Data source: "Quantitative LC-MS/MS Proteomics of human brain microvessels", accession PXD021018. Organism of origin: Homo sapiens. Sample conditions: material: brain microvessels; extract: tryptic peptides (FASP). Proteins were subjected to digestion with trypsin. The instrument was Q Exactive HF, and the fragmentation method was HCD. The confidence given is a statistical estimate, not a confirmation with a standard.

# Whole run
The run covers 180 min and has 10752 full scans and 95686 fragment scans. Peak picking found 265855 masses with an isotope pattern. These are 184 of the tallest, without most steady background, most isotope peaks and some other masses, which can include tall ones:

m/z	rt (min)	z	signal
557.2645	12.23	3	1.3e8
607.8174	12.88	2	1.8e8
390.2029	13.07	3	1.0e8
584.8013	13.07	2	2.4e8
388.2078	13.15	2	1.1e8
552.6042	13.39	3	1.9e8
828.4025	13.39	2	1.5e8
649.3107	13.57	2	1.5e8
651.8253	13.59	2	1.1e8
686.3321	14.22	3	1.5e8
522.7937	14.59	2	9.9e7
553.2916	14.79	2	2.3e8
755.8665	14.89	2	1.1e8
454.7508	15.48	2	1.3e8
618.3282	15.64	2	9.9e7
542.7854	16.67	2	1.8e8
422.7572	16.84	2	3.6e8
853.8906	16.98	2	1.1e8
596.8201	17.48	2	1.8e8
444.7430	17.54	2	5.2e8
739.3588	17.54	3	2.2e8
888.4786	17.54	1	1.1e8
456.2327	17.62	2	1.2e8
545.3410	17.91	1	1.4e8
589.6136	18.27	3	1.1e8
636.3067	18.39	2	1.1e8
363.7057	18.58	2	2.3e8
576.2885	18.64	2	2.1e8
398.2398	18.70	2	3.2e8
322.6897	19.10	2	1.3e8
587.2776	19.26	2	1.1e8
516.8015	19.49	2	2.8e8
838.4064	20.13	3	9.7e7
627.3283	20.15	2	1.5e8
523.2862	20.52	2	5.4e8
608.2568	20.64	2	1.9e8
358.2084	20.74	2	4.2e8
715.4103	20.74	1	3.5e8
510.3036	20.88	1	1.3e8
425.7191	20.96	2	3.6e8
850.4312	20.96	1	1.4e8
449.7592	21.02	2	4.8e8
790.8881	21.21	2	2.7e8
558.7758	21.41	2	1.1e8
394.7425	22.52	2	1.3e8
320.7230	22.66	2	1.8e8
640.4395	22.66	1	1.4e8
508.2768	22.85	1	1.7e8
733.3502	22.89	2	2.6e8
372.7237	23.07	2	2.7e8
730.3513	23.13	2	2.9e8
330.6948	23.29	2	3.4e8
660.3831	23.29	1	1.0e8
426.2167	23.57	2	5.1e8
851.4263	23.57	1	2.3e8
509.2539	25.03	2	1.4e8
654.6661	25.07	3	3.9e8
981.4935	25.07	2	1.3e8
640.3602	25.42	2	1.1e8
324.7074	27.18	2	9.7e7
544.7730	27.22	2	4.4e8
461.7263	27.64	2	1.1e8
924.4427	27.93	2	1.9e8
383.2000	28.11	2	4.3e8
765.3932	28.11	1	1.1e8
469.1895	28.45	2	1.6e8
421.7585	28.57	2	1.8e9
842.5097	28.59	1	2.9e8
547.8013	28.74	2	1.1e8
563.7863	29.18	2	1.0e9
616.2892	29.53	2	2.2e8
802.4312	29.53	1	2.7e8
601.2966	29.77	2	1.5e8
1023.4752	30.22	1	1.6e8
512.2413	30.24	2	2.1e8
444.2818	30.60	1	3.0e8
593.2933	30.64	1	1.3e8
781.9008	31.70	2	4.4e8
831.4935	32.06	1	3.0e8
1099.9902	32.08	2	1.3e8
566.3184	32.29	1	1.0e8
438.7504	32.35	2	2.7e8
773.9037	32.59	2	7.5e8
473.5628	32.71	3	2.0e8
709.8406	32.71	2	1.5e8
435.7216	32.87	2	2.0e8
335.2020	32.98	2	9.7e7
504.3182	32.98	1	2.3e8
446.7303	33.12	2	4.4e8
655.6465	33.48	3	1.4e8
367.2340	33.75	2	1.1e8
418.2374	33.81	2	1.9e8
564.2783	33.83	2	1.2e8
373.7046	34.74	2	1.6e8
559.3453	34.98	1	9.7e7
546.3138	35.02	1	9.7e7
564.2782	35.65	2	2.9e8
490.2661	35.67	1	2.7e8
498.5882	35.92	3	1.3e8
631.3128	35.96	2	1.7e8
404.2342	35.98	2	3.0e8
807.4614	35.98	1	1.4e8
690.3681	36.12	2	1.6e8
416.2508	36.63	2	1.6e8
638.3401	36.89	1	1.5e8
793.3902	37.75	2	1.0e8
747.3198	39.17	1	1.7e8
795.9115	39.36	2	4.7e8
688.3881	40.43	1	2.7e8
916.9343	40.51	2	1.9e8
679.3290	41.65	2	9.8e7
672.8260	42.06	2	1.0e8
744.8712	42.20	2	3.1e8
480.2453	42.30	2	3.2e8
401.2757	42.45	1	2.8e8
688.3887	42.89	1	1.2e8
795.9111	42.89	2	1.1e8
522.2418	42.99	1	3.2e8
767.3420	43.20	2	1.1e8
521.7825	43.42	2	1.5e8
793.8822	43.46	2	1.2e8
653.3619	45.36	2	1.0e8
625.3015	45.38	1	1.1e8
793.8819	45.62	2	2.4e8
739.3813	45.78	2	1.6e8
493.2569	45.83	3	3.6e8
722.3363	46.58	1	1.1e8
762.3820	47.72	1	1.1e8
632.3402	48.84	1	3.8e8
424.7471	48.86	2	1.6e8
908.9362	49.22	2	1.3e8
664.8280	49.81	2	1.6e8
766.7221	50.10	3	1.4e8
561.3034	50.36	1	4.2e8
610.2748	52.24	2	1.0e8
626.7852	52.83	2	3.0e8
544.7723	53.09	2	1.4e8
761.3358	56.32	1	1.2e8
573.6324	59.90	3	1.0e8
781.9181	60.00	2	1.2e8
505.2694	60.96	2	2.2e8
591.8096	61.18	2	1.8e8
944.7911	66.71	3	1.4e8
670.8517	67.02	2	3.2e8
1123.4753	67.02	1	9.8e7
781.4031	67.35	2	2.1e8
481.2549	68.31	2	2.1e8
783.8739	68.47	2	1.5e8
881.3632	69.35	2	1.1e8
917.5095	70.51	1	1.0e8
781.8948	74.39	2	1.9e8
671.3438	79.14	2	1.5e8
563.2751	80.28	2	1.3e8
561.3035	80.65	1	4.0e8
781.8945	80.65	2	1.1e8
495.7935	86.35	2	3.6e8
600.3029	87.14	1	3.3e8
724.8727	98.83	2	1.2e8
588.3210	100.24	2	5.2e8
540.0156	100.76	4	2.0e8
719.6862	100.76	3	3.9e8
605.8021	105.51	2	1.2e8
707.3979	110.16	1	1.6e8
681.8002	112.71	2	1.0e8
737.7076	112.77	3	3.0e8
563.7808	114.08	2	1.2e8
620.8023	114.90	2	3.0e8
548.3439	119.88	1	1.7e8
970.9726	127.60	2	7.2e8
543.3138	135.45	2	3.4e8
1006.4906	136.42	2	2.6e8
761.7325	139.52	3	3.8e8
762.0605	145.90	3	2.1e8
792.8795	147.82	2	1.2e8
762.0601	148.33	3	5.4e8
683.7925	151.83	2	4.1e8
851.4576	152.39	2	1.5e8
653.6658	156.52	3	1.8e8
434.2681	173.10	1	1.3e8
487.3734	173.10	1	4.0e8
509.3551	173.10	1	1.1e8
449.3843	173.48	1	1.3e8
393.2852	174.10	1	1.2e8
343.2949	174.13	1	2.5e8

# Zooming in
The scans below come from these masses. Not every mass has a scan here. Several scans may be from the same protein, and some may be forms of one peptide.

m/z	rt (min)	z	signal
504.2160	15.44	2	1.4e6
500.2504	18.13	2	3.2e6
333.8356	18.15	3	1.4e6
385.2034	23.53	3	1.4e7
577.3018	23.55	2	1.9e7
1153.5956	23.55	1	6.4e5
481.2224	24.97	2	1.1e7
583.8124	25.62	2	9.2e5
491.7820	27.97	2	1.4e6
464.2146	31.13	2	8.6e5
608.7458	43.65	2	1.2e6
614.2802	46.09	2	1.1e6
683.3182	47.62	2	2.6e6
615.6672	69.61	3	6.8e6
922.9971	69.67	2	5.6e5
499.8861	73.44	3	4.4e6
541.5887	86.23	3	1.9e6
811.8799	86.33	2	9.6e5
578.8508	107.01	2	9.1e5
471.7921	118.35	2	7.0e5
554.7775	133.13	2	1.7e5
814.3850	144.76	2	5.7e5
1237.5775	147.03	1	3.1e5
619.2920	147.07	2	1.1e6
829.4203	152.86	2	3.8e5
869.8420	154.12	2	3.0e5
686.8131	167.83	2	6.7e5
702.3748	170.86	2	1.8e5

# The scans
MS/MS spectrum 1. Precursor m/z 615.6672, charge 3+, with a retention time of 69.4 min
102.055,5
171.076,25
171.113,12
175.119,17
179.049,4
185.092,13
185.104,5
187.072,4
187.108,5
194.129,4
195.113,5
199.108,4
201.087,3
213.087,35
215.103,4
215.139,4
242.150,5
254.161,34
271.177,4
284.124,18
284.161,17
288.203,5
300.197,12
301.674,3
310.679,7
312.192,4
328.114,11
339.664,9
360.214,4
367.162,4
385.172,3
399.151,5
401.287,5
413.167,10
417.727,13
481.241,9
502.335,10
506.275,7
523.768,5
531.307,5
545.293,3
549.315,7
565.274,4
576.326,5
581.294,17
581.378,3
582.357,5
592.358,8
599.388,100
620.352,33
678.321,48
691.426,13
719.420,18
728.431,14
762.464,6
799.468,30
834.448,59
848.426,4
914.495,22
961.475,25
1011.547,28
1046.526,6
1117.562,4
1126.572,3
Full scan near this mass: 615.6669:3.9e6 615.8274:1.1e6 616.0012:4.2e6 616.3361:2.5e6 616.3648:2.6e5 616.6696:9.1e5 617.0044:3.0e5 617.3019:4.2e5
Putative peptide: PRPPTAVDPDAEPTLLR
Match probability: 90%
Matched peaks: 599.388 = y(5)+ | 834.448 = b(8)+ | 213.087 = internal-DP | 254.161 = b(2)+ | 620.352 = b(6)+ | 799.468 = y(7)+ | 1011.547 = y(9)+ | 914.495 = y(8)+ | 719.420 = b(7)+ | 284.124 = internal-PDA | 175.119 = y(1)+ | 581.294 = internal-PPTAVD | 728.431 = y(6)+ | 185.092 = internal-DP-CO | 691.426 = a(7)+ | 417.727 = b(8)++ | 300.197 = y(5)++ | 171.113 = internal-AV | 328.114 = internal-DPD | 502.335 = y(4)+ | 413.167 = internal-PDAE | 592.358 = a(6)+ | 506.275 = y(9)++ | 549.315 = b(5)+ | 310.679 = b(6)++ | 1046.526 = b(10)+ | 523.768 = b(10)++ | 102.055 = imm E | 531.307 = b(5)-H2O+ | 187.108 = internal-VD-CO | 401.287 = y(3)+ | 195.113 = internal-PP | 288.203 = y(2)+ | 399.151 = internal-DPDA | 582.357 = y(5)-NH3+ | 199.108 = internal-PT | 187.072 = internal-DA | 215.103 = internal-VD | 215.139 = internal-TL | 271.177 = y(2)-NH3+ | 1117.562 = b(11)+ | 360.214 = b(7)++ | 312.192 = internal-PTL | 201.087 = internal-AE | 1126.572 = y(10)+ | 581.378 = y(5)-H2O+ | 301.674 = b(6)-H2O++

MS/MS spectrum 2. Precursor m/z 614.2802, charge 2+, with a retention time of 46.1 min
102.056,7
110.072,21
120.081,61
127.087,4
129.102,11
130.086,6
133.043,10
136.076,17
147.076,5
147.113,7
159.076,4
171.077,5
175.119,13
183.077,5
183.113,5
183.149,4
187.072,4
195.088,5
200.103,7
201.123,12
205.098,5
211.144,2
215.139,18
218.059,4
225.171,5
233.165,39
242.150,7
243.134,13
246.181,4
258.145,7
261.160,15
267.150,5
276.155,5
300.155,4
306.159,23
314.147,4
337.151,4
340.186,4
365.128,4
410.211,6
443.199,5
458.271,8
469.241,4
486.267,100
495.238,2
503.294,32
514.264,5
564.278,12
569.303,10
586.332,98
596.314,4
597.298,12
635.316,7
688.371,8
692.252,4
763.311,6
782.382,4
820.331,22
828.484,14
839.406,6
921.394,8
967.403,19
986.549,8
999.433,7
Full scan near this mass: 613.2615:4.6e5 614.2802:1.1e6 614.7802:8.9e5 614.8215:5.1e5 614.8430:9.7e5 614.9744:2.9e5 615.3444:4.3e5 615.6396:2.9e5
Putative peptide: IFFGGGEEDEK
Match probability: 90%
Matched peaks: 120.081 = imm F | 233.165 = a(2)+ | 820.331 = y(8)+ | 967.403 = y(9)+ | 261.160 = b(2)+ | 129.102 = y(1)-H2O+ | 147.113 = y(1)+ | 258.145 = y(2)-H2O+ | 102.056 = imm E | 763.311 = y(7)+ | 130.086 = y(1)-NH3+ | 276.155 = y(2)+

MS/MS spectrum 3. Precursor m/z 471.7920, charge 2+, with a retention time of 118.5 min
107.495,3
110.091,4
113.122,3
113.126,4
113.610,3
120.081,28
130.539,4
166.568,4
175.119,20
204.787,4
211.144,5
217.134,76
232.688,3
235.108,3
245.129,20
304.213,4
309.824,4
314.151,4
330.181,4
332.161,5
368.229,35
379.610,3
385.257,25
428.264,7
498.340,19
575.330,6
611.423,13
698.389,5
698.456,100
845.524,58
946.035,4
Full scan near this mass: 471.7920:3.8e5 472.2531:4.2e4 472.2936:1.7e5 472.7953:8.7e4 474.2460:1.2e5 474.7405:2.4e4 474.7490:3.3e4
Putative peptide: PFSLLPLR
Match probability: 99%
Matched peaks: 698.456 = y(6)+ | 217.134 = a(2)+ | 845.524 = y(7)+ | 368.229 = y(3)-NH3+ | 120.081 = imm F | 385.257 = y(3)+ | 245.129 = b(2)+ | 175.119 = y(1)+ | 498.340 = y(4)+ | 611.423 = y(5)+ | 332.161 = b(3)+ | 211.144 = internal-LP | 314.151 = b(3)-H2O+ | 235.108 = internal-FS

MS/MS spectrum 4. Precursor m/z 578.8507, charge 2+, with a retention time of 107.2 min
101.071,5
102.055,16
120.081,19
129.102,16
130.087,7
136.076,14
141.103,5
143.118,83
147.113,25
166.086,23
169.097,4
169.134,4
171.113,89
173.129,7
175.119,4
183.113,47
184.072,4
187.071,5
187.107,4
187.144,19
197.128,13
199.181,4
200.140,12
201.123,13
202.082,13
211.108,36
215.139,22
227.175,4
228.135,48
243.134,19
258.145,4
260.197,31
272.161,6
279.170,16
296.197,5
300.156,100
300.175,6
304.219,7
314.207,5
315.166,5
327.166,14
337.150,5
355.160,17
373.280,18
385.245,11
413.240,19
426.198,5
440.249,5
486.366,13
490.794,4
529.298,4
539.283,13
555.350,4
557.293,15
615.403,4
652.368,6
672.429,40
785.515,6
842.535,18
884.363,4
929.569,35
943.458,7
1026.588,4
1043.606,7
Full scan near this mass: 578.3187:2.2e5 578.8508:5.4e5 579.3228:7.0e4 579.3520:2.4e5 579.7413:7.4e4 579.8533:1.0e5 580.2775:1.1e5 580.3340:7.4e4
Putative peptide: LNSGLGQ[Deamidated]LILK
Match probability: 99%
Matched peaks: 300.156 = internal-LGQ[Deamidated] | 228.135 = b(2)+ | 672.429 = y(6)+ | 211.108 = b(2)-NH3+ | 929.569 = y(9)+ | 260.197 = y(2)+ | 147.113 = y(1)+ | 413.240 = internal-LGQ[Deamidated]L | 842.535 = y(8)+ | 373.280 = y(3)+ | 355.160 = b(4)-NH3+ | 129.102 = y(1)-H2O+ | 486.366 = y(4)+ | 200.140 = a(2)+ | 130.087 = y(1)-NH3+ | 1043.606 = y(10)+ | 785.515 = y(7)+ | 315.166 = b(3)+ | 1026.588 = y(10)-NH3+ | 258.145 = internal-SGL | 615.403 = y(5)+

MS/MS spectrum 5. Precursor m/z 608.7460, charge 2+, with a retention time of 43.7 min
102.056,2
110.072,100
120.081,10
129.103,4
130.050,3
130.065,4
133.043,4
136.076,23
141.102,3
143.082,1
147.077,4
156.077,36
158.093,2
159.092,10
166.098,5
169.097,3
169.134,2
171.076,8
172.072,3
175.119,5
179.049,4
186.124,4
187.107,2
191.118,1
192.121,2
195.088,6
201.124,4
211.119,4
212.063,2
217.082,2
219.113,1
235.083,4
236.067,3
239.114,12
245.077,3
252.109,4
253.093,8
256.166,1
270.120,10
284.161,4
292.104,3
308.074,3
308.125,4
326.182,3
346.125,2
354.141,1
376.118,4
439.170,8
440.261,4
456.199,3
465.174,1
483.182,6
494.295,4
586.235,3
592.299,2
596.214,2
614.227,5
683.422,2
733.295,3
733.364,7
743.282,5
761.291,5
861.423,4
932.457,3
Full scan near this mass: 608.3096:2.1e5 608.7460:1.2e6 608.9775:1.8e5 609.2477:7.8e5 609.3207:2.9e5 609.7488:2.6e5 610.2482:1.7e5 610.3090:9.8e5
Putative peptide: HTDEMFWNH
Match probability: 99%
Matched peaks: 110.072 = imm H | 156.077 = y(1)+ | 239.114 = b(2)+ | 270.120 = y(2)+ | 120.081 = imm F | 159.092 = imm W | 439.170 = y(3)-NH3+ | 253.093 = y(2)-NH3+ | 483.182 = b(4)+ | 761.291 = b(6)+ | 614.227 = b(5)+ | 743.282 = b(6)-H2O+ | 252.109 = y(2)-H2O+ | 211.119 = a(2)+ | 376.118 = internal-DEM | 456.199 = y(3)+ | 245.077 = internal-DE | 586.235 = y(4)-NH3+ | 733.295 = a(6)+ | 346.125 = internal-TDE | 102.056 = imm E | 217.082 = internal-TD | 596.214 = b(5)-H2O+ | 465.174 = b(4)-H2O+ | 354.141 = b(3)+

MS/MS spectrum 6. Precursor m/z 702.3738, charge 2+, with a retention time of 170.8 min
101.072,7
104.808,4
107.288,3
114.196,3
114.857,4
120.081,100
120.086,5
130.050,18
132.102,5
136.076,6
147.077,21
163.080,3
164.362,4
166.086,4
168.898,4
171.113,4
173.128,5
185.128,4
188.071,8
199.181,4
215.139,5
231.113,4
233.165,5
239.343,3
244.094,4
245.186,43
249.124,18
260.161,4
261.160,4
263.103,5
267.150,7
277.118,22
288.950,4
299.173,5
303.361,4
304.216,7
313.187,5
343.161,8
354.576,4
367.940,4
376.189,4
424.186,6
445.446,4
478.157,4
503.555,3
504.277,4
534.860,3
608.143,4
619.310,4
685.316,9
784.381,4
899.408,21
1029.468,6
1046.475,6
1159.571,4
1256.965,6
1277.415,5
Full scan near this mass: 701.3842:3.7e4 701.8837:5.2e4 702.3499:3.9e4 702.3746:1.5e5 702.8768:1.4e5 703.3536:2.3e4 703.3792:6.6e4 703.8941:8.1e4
Putative peptide: LAQENEVDFILL
Match probability: 99%
Matched peaks: 120.081 = imm F | 245.186 = y(2)+ | 899.408 = b(8)+ | 685.316 = b(6)+ | 343.161 = internal-NEV | 101.072 = imm Q | 1046.475 = b(9)+ | 132.102 = y(1)+ | 233.165 = internal-FI-CO | 263.103 = internal-DF | 313.187 = b(3)+ | 376.189 = internal-DFI | 784.381 = b(7)+ | 261.160 = internal-FI | 244.094 = internal-EN | 1159.571 = b(10)+ | 185.128 = b(2)+

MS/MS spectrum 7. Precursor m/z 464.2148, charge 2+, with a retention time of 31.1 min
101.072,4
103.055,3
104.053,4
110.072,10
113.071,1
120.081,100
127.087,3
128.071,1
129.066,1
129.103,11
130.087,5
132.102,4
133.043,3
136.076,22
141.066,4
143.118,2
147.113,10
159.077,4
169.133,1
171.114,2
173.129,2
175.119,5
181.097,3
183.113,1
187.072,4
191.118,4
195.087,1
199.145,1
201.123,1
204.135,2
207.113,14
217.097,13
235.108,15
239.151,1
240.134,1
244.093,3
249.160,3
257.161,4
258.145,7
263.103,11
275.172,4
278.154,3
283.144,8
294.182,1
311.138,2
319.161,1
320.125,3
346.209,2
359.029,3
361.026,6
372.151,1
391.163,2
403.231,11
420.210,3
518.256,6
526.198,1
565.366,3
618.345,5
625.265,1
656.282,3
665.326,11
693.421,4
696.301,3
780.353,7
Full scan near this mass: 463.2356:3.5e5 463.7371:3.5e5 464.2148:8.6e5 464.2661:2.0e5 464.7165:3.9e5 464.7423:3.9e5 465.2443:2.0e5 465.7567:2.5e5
Putative peptide: FDFDGAQK
Match probability: 99%
Matched peaks: 120.081 = imm F | 235.108 = a(2)+ | 129.103 = y(1)-H2O+ | 665.326 = y(6)+ | 403.231 = y(4)+ | 263.103 = b(2)+ | 147.113 = y(1)+ | 780.353 = y(7)+ | 258.145 = y(2)-NH3+ | 518.256 = y(5)+ | 130.087 = y(1)-NH3+ | 101.072 = imm Q | 257.161 = y(2)-H2O+ | 275.172 = y(2)+ | 244.093 = internal-DGA | 320.125 = internal-FDG | 391.163 = internal-FDGA | 346.209 = y(3)+ | 372.151 = internal-DGAQ | 129.066 = internal-GA

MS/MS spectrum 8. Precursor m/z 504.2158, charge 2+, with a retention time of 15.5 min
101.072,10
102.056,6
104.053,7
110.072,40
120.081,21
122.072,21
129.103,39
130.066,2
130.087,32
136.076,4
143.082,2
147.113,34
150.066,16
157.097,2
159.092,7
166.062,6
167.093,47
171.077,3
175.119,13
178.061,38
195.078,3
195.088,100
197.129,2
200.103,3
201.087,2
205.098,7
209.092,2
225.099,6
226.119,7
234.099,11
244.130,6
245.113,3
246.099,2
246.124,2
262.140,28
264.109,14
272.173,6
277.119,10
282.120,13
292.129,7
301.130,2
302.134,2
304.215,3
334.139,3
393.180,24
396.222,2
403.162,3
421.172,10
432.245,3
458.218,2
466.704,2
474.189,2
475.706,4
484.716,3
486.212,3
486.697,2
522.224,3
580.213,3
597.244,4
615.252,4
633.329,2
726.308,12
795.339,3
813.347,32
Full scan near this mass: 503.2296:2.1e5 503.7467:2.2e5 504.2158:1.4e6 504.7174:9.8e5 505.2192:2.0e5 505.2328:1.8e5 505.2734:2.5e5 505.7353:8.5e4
Putative peptide: GHSGFEMDK
Match probability: 99%
Matched peaks: 195.088 = b(2)+ | 167.093 = a(2)+ | 110.072 = imm H | 129.103 = y(1)-H2O+ | 147.113 = y(1)+ | 130.087 = y(1)-NH3+ | 813.347 = y(7)+ | 262.140 = y(2)+ | 393.180 = y(3)+ | 120.081 = imm F | 264.109 = b(3)-H2O+ | 282.120 = b(3)+ | 726.308 = y(6)+ | 277.119 = internal-FE | 421.172 = internal-SGFE | 205.098 = internal-GF | 292.129 = internal-SGF | 104.053 = imm M | 225.099 = internal-HS | 102.056 = imm E | 244.130 = y(2)-H2O+ | 597.244 = b(6)-H2O+ | 615.252 = b(6)+ | 475.706 = y(8)++ | 245.113 = y(2)-NH3+ | 522.224 = y(4)+ | 486.212 = b(5)+ | 334.139 = internal-GFE | 795.339 = y(7)-H2O+ | 458.218 = a(5)+ | 466.704 = y(8)-H2O++

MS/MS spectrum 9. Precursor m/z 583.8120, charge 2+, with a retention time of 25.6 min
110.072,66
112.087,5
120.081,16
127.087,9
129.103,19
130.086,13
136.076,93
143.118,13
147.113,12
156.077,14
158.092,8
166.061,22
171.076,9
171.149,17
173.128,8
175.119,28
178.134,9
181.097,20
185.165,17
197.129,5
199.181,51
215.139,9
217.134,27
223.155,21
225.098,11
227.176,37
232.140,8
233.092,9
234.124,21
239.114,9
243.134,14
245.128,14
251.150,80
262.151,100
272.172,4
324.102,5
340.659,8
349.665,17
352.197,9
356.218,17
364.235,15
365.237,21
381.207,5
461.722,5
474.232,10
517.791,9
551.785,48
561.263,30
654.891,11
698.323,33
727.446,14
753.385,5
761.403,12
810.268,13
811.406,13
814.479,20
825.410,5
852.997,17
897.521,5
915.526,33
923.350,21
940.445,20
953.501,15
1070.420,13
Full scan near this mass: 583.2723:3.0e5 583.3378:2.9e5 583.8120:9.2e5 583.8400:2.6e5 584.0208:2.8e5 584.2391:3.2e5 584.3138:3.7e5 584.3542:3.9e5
Putative peptide: LIELHSPDSR
Match probability: 99%
Matched peaks: 262.151 = y(2)+ | 110.072 = imm H | 199.181 = a(2)+ | 227.176 = b(2)+ | 698.323 = y(6)+ | 561.263 = y(5)+ | 175.119 = y(1)+ | 940.445 = y(8)+ | 349.665 = y(6)++ | 356.218 = b(3)+ | 811.406 = y(7)+ | 474.232 = y(4)+ | 340.659 = y(6)-H2O++ | 158.092 = y(1)-NH3+ | 461.722 = y(8)-H2O++ | 112.087 = imm R-NH3

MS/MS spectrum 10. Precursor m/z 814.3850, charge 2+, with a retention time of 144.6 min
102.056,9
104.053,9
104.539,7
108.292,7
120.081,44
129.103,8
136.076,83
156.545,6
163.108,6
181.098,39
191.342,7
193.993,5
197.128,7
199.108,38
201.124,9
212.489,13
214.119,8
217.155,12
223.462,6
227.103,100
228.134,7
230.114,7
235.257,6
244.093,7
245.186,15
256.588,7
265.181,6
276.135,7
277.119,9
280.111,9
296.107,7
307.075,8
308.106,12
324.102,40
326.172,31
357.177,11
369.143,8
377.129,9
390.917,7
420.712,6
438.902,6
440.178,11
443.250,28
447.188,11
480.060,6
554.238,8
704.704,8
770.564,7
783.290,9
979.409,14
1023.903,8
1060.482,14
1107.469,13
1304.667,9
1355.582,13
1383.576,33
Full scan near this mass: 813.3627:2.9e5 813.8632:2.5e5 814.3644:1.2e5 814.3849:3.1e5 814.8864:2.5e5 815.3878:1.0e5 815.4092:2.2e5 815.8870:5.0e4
Putative peptide: YC[Carbamidomethyl]MGDRPVQFEIL
Match probability: 70%
Matched peaks: 136.076 = imm Y | 120.081 = imm F | 324.102 = b(2)+ | 1383.576 = b(11)+ | 245.186 = y(2)+ | 979.409 = b(8)+ | 1107.469 = b(9)+ | 1355.582 = a(11)+ | 1304.667 = y(11)+ | 104.053 = imm M | 102.056 = imm E | 783.290 = b(6)+ | 554.238 = b(9)++ | 296.107 = a(2)+

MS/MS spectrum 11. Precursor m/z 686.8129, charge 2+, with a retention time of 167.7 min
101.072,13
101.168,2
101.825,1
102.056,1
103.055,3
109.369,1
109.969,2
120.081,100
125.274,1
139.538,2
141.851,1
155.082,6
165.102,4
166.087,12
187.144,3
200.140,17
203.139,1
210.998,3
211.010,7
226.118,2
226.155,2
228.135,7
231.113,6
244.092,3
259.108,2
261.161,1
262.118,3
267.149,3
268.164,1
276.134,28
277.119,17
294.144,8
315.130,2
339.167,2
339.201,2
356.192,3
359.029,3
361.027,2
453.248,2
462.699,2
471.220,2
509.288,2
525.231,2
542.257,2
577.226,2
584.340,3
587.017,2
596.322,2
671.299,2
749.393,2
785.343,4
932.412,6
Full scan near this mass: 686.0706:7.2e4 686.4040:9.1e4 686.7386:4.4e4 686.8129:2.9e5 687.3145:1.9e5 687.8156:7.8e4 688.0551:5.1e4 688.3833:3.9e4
Putative peptide: NLQDAENFFQF
Match probability: 99%
Matched peaks: 120.081 = imm F | 276.134 = y(2)-H2O+ | 200.140 = a(2)+ | 277.119 = y(2)-NH3+ | 101.072 = imm Q | 166.087 = y(1)+ | 294.144 = y(2)+ | 228.135 = b(2)+ | 932.412 = b(8)+ | 785.343 = b(7)+ | 244.092 = internal-QD | 356.192 = b(3)+ | 262.118 = internal-NF | 671.299 = b(6)+ | 471.220 = b(4)+ | 525.231 = b(5)-NH3+ | 542.257 = b(5)+ | 315.130 = internal-QDA | 339.167 = b(3)-NH3+ | 102.056 = imm E

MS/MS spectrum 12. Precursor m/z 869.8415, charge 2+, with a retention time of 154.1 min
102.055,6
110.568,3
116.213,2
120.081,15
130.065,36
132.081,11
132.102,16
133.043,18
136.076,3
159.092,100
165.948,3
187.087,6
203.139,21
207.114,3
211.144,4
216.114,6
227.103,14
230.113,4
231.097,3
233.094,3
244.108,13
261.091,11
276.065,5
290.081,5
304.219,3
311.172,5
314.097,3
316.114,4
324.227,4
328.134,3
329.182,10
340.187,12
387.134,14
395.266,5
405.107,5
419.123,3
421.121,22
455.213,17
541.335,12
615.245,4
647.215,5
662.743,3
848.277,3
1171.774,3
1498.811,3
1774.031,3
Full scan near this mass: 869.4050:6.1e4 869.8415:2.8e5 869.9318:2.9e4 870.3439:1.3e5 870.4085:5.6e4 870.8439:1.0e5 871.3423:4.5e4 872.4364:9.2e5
Putative peptide: MEC[Carbamidomethyl]PEIDC[Carbamidomethyl]EEGWAL
Match probability: 80%
Matched peaks: 159.092 = imm W | 421.121 = b(3)+ | 203.139 = y(2)+ | 133.043 = imm C(cam) | 455.213 = internal-PEID | 132.102 = y(1)+ | 387.134 = internal-EC[Carbamidomethyl]P | 340.187 = internal-PEI | 261.091 = b(2)+ | 102.055 = imm E | 405.107 = internal-DC[Carbamidomethyl]E | 647.215 = b(5)+ | 615.245 = internal-PEIDC[Carbamidomethyl] | 316.114 = internal-EEG | 233.094 = a(2)+ | 419.123 = internal-C[Carbamidomethyl]EE

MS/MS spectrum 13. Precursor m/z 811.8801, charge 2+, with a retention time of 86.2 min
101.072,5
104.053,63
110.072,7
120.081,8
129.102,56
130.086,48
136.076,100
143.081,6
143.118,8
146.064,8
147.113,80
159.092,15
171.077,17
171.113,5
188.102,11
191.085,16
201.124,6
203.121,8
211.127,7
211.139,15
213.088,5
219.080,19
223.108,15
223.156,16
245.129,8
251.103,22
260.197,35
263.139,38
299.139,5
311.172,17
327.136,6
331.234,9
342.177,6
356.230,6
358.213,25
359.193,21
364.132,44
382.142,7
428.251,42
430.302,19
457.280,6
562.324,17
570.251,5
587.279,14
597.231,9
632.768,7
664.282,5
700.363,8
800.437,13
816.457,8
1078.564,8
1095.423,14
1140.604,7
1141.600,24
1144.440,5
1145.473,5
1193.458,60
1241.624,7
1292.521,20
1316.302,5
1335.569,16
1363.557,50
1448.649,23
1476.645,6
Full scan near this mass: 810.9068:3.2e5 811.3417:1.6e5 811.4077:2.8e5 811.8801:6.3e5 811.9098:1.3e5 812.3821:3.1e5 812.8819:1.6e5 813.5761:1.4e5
Putative peptide: MSYYFDRDDVALK
Match probability: 99%
Matched peaks: 136.076 = imm Y | 147.113 = y(1)+ | 104.053 = imm M | 1193.458 = b(9)+ | 129.102 = y(1)-H2O+ | 1363.557 = b(11)+ | 130.086 = y(1)-NH3+ | 364.132 = b(3)-H2O+ | 260.197 = y(2)+ | 1448.649 = a(12)+ | 251.103 = internal-SY | 1292.521 = b(10)+ | 430.302 = y(4)+ | 219.080 = b(2)+ | 191.085 = a(2)+ | 1335.569 = a(11)+ | 223.108 = internal-SY-CO | 331.234 = y(3)+ | 597.231 = b(9)++ | 143.118 = internal-VA-CO | 816.457 = y(7)+ | 120.081 = imm F | 382.142 = b(3)+ | 1241.624 = y(10)+ | 1476.645 = b(12)+ | 327.136 = internal-YY | 299.139 = internal-YY-CO | 171.113 = internal-VA

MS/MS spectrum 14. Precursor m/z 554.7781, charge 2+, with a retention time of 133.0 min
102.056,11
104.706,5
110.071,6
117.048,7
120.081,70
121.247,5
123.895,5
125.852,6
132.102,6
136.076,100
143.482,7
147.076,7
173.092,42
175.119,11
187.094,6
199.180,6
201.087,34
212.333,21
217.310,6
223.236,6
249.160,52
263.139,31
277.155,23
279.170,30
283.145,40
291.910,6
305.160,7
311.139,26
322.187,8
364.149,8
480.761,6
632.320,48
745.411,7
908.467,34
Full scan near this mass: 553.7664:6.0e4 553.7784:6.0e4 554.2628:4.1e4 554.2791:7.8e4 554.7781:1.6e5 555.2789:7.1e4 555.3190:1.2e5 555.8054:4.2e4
Putative peptide: AEYLYFFR
Match probability: 99%
Matched peaks: 136.076 = imm Y | 120.081 = imm F | 249.160 = internal-YL-CO | 632.320 = y(4)+ | 173.092 = a(2)+ | 283.145 = internal-YF-CO | 201.087 = b(2)+ | 908.467 = y(6)+ | 311.139 = internal-YF | 277.155 = internal-YL | 175.119 = y(1)+ | 102.056 = imm E | 364.149 = b(3)+ | 322.187 = y(2)+ | 745.411 = y(5)+ | 305.160 = y(2)-NH3+

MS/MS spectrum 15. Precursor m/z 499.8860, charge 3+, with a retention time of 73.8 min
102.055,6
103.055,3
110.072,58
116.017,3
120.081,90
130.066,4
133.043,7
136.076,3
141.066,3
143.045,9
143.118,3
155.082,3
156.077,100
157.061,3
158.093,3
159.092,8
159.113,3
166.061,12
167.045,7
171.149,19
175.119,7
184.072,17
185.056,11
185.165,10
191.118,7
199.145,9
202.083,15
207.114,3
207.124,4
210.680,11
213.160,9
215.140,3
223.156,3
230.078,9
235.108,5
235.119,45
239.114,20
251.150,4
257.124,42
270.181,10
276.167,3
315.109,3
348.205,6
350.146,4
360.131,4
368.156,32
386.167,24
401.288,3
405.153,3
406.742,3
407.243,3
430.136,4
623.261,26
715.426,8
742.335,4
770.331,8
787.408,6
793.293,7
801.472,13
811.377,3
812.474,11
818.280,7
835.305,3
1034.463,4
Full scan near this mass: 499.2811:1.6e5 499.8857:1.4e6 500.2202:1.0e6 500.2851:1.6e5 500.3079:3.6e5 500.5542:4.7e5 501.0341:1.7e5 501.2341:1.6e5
Putative peptide: NDPHLC[Carbamidomethyl]DFIETH
Match probability: 75%
Matched peaks: 156.077 = y(1)+ | 120.081 = imm F | 110.072 = imm H | 235.119 = internal-PH | 257.124 = y(2)+ | 368.156 = y(3)-H2O+ | 623.261 = internal-PHLC[Carbamidomethyl]D | 386.167 = y(3)+ | 239.114 = y(2)-H2O+ | 202.083 = a(2)+ | 230.078 = b(2)+ | 770.331 = internal-PHLC[Carbamidomethyl]DF | 133.043 = imm C(cam) | 102.055 = imm E | 348.205 = internal-PHL | 350.146 = internal-DPH | 207.124 = internal-PH-CO | 1034.463 = y(8)+ | 251.150 = internal-HL | 223.156 = internal-HL-CO | 835.305 = b(7)-NH3+

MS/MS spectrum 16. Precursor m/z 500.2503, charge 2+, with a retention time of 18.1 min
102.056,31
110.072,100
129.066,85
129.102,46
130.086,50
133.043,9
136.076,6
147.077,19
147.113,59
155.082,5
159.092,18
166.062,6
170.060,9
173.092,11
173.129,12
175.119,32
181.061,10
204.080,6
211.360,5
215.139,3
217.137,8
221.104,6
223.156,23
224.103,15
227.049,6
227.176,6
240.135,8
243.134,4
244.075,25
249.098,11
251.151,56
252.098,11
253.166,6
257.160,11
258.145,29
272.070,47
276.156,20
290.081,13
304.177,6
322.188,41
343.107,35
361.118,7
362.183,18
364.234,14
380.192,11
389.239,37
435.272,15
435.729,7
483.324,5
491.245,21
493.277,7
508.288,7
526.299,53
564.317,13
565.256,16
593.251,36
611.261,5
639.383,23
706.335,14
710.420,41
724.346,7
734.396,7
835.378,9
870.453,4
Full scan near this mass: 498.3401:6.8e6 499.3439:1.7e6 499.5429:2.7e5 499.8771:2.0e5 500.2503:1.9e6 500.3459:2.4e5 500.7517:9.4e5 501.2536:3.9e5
Putative peptide: EC[Carbamidomethyl]ALHLEK
Match probability: 99%
Matched peaks: 110.072 = imm H | 147.113 = y(1)+ | 251.151 = internal-LH | 526.299 = y(4)+ | 130.086 = y(1)-NH3+ | 272.070 = b(2)-H2O+ | 129.102 = y(1)-H2O+ | 322.188 = internal-ALH | 710.420 = y(6)+ | 389.239 = y(3)+ | 593.251 = b(5)-H2O+ | 343.107 = b(3)-H2O+ | 102.056 = a(1)+ | 258.145 = y(2)-H2O+ | 223.156 = internal-LH-CO | 639.383 = y(5)+ | 491.245 = parent-H2O++ | 276.156 = y(2)+ | 362.183 = internal-HLE-H2O | 435.272 = internal-ALHL | 364.234 = internal-LHL | 706.335 = b(6)-H2O+ | 290.081 = b(2)+ | 380.192 = internal-HLE | 133.043 = imm C(cam) | 835.378 = b(7)-H2O+ | 493.277 = internal-LHLE | 724.346 = b(6)+ | 435.729 = y(7)++ | 508.288 = y(4)-H2O+ | 361.118 = b(3)+ | 611.261 = b(5)+ | 243.134 = internal-LE | 870.453 = y(7)+ | 215.139 = internal-LE-CO

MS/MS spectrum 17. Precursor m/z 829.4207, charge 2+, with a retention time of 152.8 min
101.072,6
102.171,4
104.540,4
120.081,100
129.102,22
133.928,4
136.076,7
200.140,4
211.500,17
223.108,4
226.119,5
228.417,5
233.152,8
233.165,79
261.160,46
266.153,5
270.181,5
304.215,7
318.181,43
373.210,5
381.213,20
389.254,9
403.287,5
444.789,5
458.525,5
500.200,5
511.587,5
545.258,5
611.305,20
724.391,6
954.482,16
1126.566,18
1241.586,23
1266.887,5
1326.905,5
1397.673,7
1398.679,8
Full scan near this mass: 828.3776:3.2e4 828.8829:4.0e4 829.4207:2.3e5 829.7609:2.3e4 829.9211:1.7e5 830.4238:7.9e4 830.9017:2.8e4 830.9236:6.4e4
Putative peptide: FLGVDTATEITESFK
Match probability: 99%
Matched peaks: 120.081 = imm F | 233.165 = a(2)+ | 261.160 = b(2)+ | 318.181 = b(3)+ | 1241.586 = y(11)+ | 129.102 = y(1)-H2O+ | 611.305 = y(5)+ | 381.213 = y(3)+ | 1126.566 = y(10)+ | 954.482 = y(8)+ | 1398.679 = y(13)+ 13C | 1397.673 = y(13)+ | 724.391 = y(6)+ | 270.181 = internal-LGV

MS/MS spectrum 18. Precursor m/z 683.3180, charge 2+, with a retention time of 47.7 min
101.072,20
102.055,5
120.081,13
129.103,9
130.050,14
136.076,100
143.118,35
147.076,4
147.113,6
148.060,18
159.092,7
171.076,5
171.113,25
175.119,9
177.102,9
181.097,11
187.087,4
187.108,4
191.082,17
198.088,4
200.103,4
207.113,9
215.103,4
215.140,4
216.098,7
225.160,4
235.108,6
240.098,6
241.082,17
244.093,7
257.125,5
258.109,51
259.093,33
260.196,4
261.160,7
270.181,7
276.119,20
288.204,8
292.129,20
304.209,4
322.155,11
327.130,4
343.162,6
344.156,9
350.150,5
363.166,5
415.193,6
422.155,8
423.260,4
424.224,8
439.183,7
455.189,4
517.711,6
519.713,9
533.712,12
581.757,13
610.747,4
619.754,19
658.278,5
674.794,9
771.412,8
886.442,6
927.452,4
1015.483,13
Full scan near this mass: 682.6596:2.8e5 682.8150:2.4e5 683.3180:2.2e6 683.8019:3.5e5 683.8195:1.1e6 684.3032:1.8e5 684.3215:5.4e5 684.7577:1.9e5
Putative peptide: GIVDQSQQAYQE
Match probability: 80%
Matched peaks: 136.076 = imm Y | 258.109 = y(2)-H2O+ | 143.118 = a(2)+ | 259.093 = y(2)-NH3+ | 171.113 = b(2)+ | 101.072 = imm Q | 276.119 = y(2)+ | 292.129 = internal-YQ | 148.060 = y(1)+ | 130.050 = y(1)-H2O+ | 207.113 = internal-AY-CO | 344.156 = internal-QSQ | 422.155 = y(3)-NH3+ | 216.098 = internal-QS | 439.183 = y(3)+ | 244.093 = internal-DQ | 270.181 = b(3)+ | 343.162 = internal-VDQ | 415.193 = internal-SQQA | 235.108 = internal-AY | 363.166 = internal-QAY | 257.125 = internal-QQ | 102.055 = imm E | 215.103 = internal-VD | 187.108 = internal-VD-CO | 200.103 = internal-QA | 927.452 = b(9)+ | 198.088 = internal-QS-H2O

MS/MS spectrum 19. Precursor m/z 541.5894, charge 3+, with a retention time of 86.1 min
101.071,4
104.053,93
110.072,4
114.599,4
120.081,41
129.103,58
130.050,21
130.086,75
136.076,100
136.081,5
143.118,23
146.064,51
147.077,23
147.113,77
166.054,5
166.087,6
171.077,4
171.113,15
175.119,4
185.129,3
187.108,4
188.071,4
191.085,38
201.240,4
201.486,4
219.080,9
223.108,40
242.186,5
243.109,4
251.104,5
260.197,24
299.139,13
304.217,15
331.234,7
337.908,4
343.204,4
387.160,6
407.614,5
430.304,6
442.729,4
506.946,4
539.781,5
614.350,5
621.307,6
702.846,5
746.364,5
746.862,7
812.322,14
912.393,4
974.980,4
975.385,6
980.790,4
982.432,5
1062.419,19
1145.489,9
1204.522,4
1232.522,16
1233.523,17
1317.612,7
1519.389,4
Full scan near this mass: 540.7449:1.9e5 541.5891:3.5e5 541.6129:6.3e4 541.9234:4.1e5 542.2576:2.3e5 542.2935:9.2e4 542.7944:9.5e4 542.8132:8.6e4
The same neutral mass as scan 13, at another charge and at about the same time. The peaks in common include scan 13's b(2)+, y(1)+, y(2)+, y(3)+ and y(4)+.
Putative peptide: MSYYFDRDDVALK
Match probability: 99%
Matched peaks: 136.076 = imm Y | 104.053 = imm M | 147.113 = y(1)+ | 130.086 = y(1)-NH3+ | 129.103 = y(1)-H2O+ | 120.081 = imm F | 223.108 = internal-SY-CO | 191.085 = a(2)+ | 260.197 = y(2)+ | 143.118 = internal-VA-CO | 171.113 = internal-VA | 219.080 = b(2)+ | 746.862 = y(12)++ 13C | 331.234 = y(3)+ | 430.304 = y(4)+ | 387.160 = internal-DRD | 621.307 = y(10)++ | 242.186 = y(2)-H2O+ | 702.846 = y(11)++ | 746.364 = y(12)++ | 251.104 = internal-SY | 539.781 = y(9)++ | 185.129 = internal-AL

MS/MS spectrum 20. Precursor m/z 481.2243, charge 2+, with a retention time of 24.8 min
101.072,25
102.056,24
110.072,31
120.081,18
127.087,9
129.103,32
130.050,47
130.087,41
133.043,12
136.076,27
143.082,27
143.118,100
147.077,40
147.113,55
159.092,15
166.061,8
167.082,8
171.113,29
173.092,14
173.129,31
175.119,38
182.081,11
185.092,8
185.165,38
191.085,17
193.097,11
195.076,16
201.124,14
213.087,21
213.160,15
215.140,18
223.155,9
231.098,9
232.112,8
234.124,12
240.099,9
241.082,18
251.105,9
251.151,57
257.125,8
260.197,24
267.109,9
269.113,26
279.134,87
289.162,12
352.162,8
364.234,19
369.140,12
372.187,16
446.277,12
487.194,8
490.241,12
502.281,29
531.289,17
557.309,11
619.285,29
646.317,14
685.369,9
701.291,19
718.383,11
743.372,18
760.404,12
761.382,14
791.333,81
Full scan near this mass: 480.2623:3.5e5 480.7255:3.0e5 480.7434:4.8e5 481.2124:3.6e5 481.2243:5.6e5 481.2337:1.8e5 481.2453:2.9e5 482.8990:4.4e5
Putative peptide: SMPDLENR
Match probability: 80%
Matched peaks: 175.119 = y(1)+ | 102.056 = imm E | 743.372 = y(6)+ | 531.289 = y(4)+ | 191.085 = a(2)+ | 372.187 = y(6)++ | 646.317 = y(5)+ | 289.162 = y(2)+

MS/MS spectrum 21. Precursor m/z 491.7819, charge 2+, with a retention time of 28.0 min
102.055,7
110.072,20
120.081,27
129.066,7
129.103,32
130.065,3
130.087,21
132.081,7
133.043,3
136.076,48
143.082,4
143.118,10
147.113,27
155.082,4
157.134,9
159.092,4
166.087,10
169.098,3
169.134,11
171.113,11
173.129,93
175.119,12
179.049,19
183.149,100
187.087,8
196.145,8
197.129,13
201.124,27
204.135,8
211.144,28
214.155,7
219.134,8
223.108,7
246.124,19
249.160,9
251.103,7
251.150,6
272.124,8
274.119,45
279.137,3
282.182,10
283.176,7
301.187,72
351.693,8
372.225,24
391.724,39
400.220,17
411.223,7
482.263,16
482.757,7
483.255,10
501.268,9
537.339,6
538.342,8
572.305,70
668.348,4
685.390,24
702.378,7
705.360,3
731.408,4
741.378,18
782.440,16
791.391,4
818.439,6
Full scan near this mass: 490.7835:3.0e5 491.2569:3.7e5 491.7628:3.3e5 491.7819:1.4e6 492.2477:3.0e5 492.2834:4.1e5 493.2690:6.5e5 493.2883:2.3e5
Putative peptide: SLPIAEAPGK
Match probability: 99%
Matched peaks: 183.149 = internal-LP-CO | 173.129 = a(2)+ | 301.187 = y(3)+ | 572.305 = y(6)+ | 391.724 = y(8)++ | 129.103 = y(1)-H2O+ | 211.144 = internal-LP | 147.113 = y(1)+ | 201.124 = b(2)+ | 372.225 = y(4)+ | 685.390 = y(7)+ | 130.087 = y(1)-NH3+ | 482.263 = internal-PIAEA | 782.440 = y(8)+ | 282.182 = internal-PIA | 483.255 = y(5)-H2O+ | 501.268 = y(5)+ | 272.124 = internal-AEA | 204.135 = y(2)+ | 411.223 = internal-PIAE | 102.055 = imm E | 283.176 = y(3)-H2O+ | 818.439 = b(9)-H2O+ | 155.082 = internal-PG | 169.098 = internal-AP

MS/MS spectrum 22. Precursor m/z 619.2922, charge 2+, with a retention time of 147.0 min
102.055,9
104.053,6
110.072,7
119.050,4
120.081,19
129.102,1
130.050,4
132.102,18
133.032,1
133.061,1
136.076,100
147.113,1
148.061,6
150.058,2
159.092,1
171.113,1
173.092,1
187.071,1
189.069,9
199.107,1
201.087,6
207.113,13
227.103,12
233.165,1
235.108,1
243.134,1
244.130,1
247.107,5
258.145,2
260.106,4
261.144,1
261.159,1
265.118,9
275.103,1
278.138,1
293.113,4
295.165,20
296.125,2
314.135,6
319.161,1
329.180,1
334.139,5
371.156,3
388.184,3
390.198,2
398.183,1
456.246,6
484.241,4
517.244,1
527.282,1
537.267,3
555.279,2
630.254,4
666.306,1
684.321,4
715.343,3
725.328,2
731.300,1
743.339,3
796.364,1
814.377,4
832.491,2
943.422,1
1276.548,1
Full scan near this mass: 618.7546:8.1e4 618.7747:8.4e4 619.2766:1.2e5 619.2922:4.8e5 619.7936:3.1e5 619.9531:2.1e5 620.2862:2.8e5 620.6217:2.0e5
Putative peptide: MGAPESGLAEYL
Match probability: 99%
Matched peaks: 136.076 = imm Y | 295.165 = y(2)+ | 132.102 = y(1)+ | 227.103 = internal-PE | 102.055 = imm E | 265.118 = internal-EY-CO | 189.069 = b(2)+ | 201.087 = internal-AE | 314.135 = internal-PES | 104.053 = imm M | 293.113 = internal-EY | 484.241 = internal-PESGL | 630.254 = b(7)+ | 260.106 = b(3)+ | 814.377 = b(9)+ | 715.343 = a(8)+ | 371.156 = internal-PESG | 743.339 = b(8)+ | 555.279 = internal-PESGLA | 725.328 = b(8)-H2O+ | 296.125 = internal-PES-H2O | 258.145 = internal-SGL | 943.422 = b(10)+ | 329.180 = internal-SGLA | 199.107 = internal-PE-CO | 171.113 = internal-GL | 275.103 = internal-EY-H2O | 173.092 = internal-AE-CO | 796.364 = b(9)-H2O+

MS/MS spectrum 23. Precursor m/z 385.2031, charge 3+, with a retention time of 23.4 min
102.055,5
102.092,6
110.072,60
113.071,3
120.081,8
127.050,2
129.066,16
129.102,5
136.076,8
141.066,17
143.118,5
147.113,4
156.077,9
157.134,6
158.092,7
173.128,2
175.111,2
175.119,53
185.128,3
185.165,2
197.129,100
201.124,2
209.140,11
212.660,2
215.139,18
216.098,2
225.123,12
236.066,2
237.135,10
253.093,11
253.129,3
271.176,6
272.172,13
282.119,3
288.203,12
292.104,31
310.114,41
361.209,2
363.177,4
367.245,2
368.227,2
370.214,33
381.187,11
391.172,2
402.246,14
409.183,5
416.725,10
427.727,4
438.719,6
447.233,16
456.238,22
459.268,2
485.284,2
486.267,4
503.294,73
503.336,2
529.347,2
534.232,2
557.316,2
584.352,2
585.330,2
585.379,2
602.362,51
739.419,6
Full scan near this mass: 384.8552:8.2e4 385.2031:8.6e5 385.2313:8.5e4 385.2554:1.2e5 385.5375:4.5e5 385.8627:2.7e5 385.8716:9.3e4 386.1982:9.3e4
Putative peptide: ELGDHVTNLR
Match probability: 99%
Matched peaks: 503.294 = y(4)+ | 110.072 = imm H | 175.119 = y(1)+ | 602.362 = y(5)+ | 310.114 = internal-GDH | 370.214 = y(6)++ | 456.238 = y(8)++ | 215.139 = a(2)+ | 447.233 = y(8)-H2O++ | 402.246 = y(3)+ | 225.123 = b(2)-H2O+ | 288.203 = y(2)+ | 253.093 = internal-DH | 209.140 = internal-HV-CO | 237.135 = internal-HV | 158.092 = y(1)-NH3+ | 271.176 = y(2)-NH3+ | 739.419 = y(6)+ | 409.183 = internal-GDHV | 102.055 = a(1)+ | 486.267 = y(4)-NH3+ | 427.727 = y(7)++ | 361.209 = y(6)-H2O++ | 584.352 = y(5)-H2O+ | 173.128 = internal-VT-CO | 216.098 = internal-TN | 201.124 = internal-VT | 534.232 = b(5)-H2O+ | 485.284 = y(4)-H2O+ | 585.330 = y(5)-NH3+

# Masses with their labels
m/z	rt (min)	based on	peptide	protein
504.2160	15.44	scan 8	GHSGFEMDK	NT5E
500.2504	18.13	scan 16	EC[Carbamidomethyl]ALHLEK	FTH1
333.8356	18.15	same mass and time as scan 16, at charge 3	EC[Carbamidomethyl]ALHLEK	FTH1
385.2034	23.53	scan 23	ELGDHVTNLR	FTH1
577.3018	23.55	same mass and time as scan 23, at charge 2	ELGDHVTNLR	FTH1
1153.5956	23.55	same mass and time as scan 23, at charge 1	ELGDHVTNLR	FTH1
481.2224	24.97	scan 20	SMPDLENR (uncertain)	SNTB2, if the peptide is right
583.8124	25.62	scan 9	LIELHSPDSR	SNTB2
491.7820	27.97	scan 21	SLPIAEAPGK	SEC24C
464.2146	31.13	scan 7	FDFDGAQK	EIF3E
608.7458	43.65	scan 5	HTDEMFWNH	NT5E
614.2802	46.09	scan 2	IFFGGGEEDEK	TMEM65
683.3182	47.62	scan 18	GIVDQSQQAYQE (uncertain)	YWHAZ, if the peptide is right
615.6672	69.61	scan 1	PRPPTAVDPDAEPTLLR	-
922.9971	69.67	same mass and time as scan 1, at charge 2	PRPPTAVDPDAEPTLLR	-
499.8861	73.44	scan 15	NDPHLC[Carbamidomethyl]DFIETH (uncertain)	FTH1, if the peptide is right
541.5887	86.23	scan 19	MSYYFDRDDVALK	FTH1
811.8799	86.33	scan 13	MSYYFDRDDVALK	FTH1
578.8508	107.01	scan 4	LNSGLGQ[Deamidated]LILK	ABLIM1
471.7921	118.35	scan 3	PFSLLPLR	IFIT1
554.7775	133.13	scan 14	AEYLYFFR	EIF3E
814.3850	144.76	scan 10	YC[Carbamidomethyl]MGDRPVQFEIL (uncertain)	MRE11, if the peptide is right
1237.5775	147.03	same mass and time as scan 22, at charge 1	MGAPESGLAEYL	FTH1
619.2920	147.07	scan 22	MGAPESGLAEYL	FTH1
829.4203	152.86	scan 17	FLGVDTATEITESFK	VPS13C
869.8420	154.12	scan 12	MEC[Carbamidomethyl]PEIDC[Carbamidomethyl]EEGWAL (uncertain)	IFIT1, if the peptide is right
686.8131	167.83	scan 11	NLQDAENFFQF	SPTB
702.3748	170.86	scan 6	LAQENEVDFILL	MRE11

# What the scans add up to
- Scans 5 and 8: 2 peptides of 5'-nucleotidase (NT5E, P21589). These scans cover residues 219-227 and 375-383 of its 574 residues.
- Scans 7 and 14: 2 peptides of Eukaryotic translation initiation factor 3 subunit E (EIF3E, P60228). These scans cover residues 148-155 and 303-310 of its 445 residues.
- Scans 13, 16, 19, 22 and 23: 4 peptides of Ferritin heavy chain (FTH1, P02794). These scans cover residues 38-50, 102-109, 148-157 and 159-170 of its 183 residues. Scan 15 may belong here too.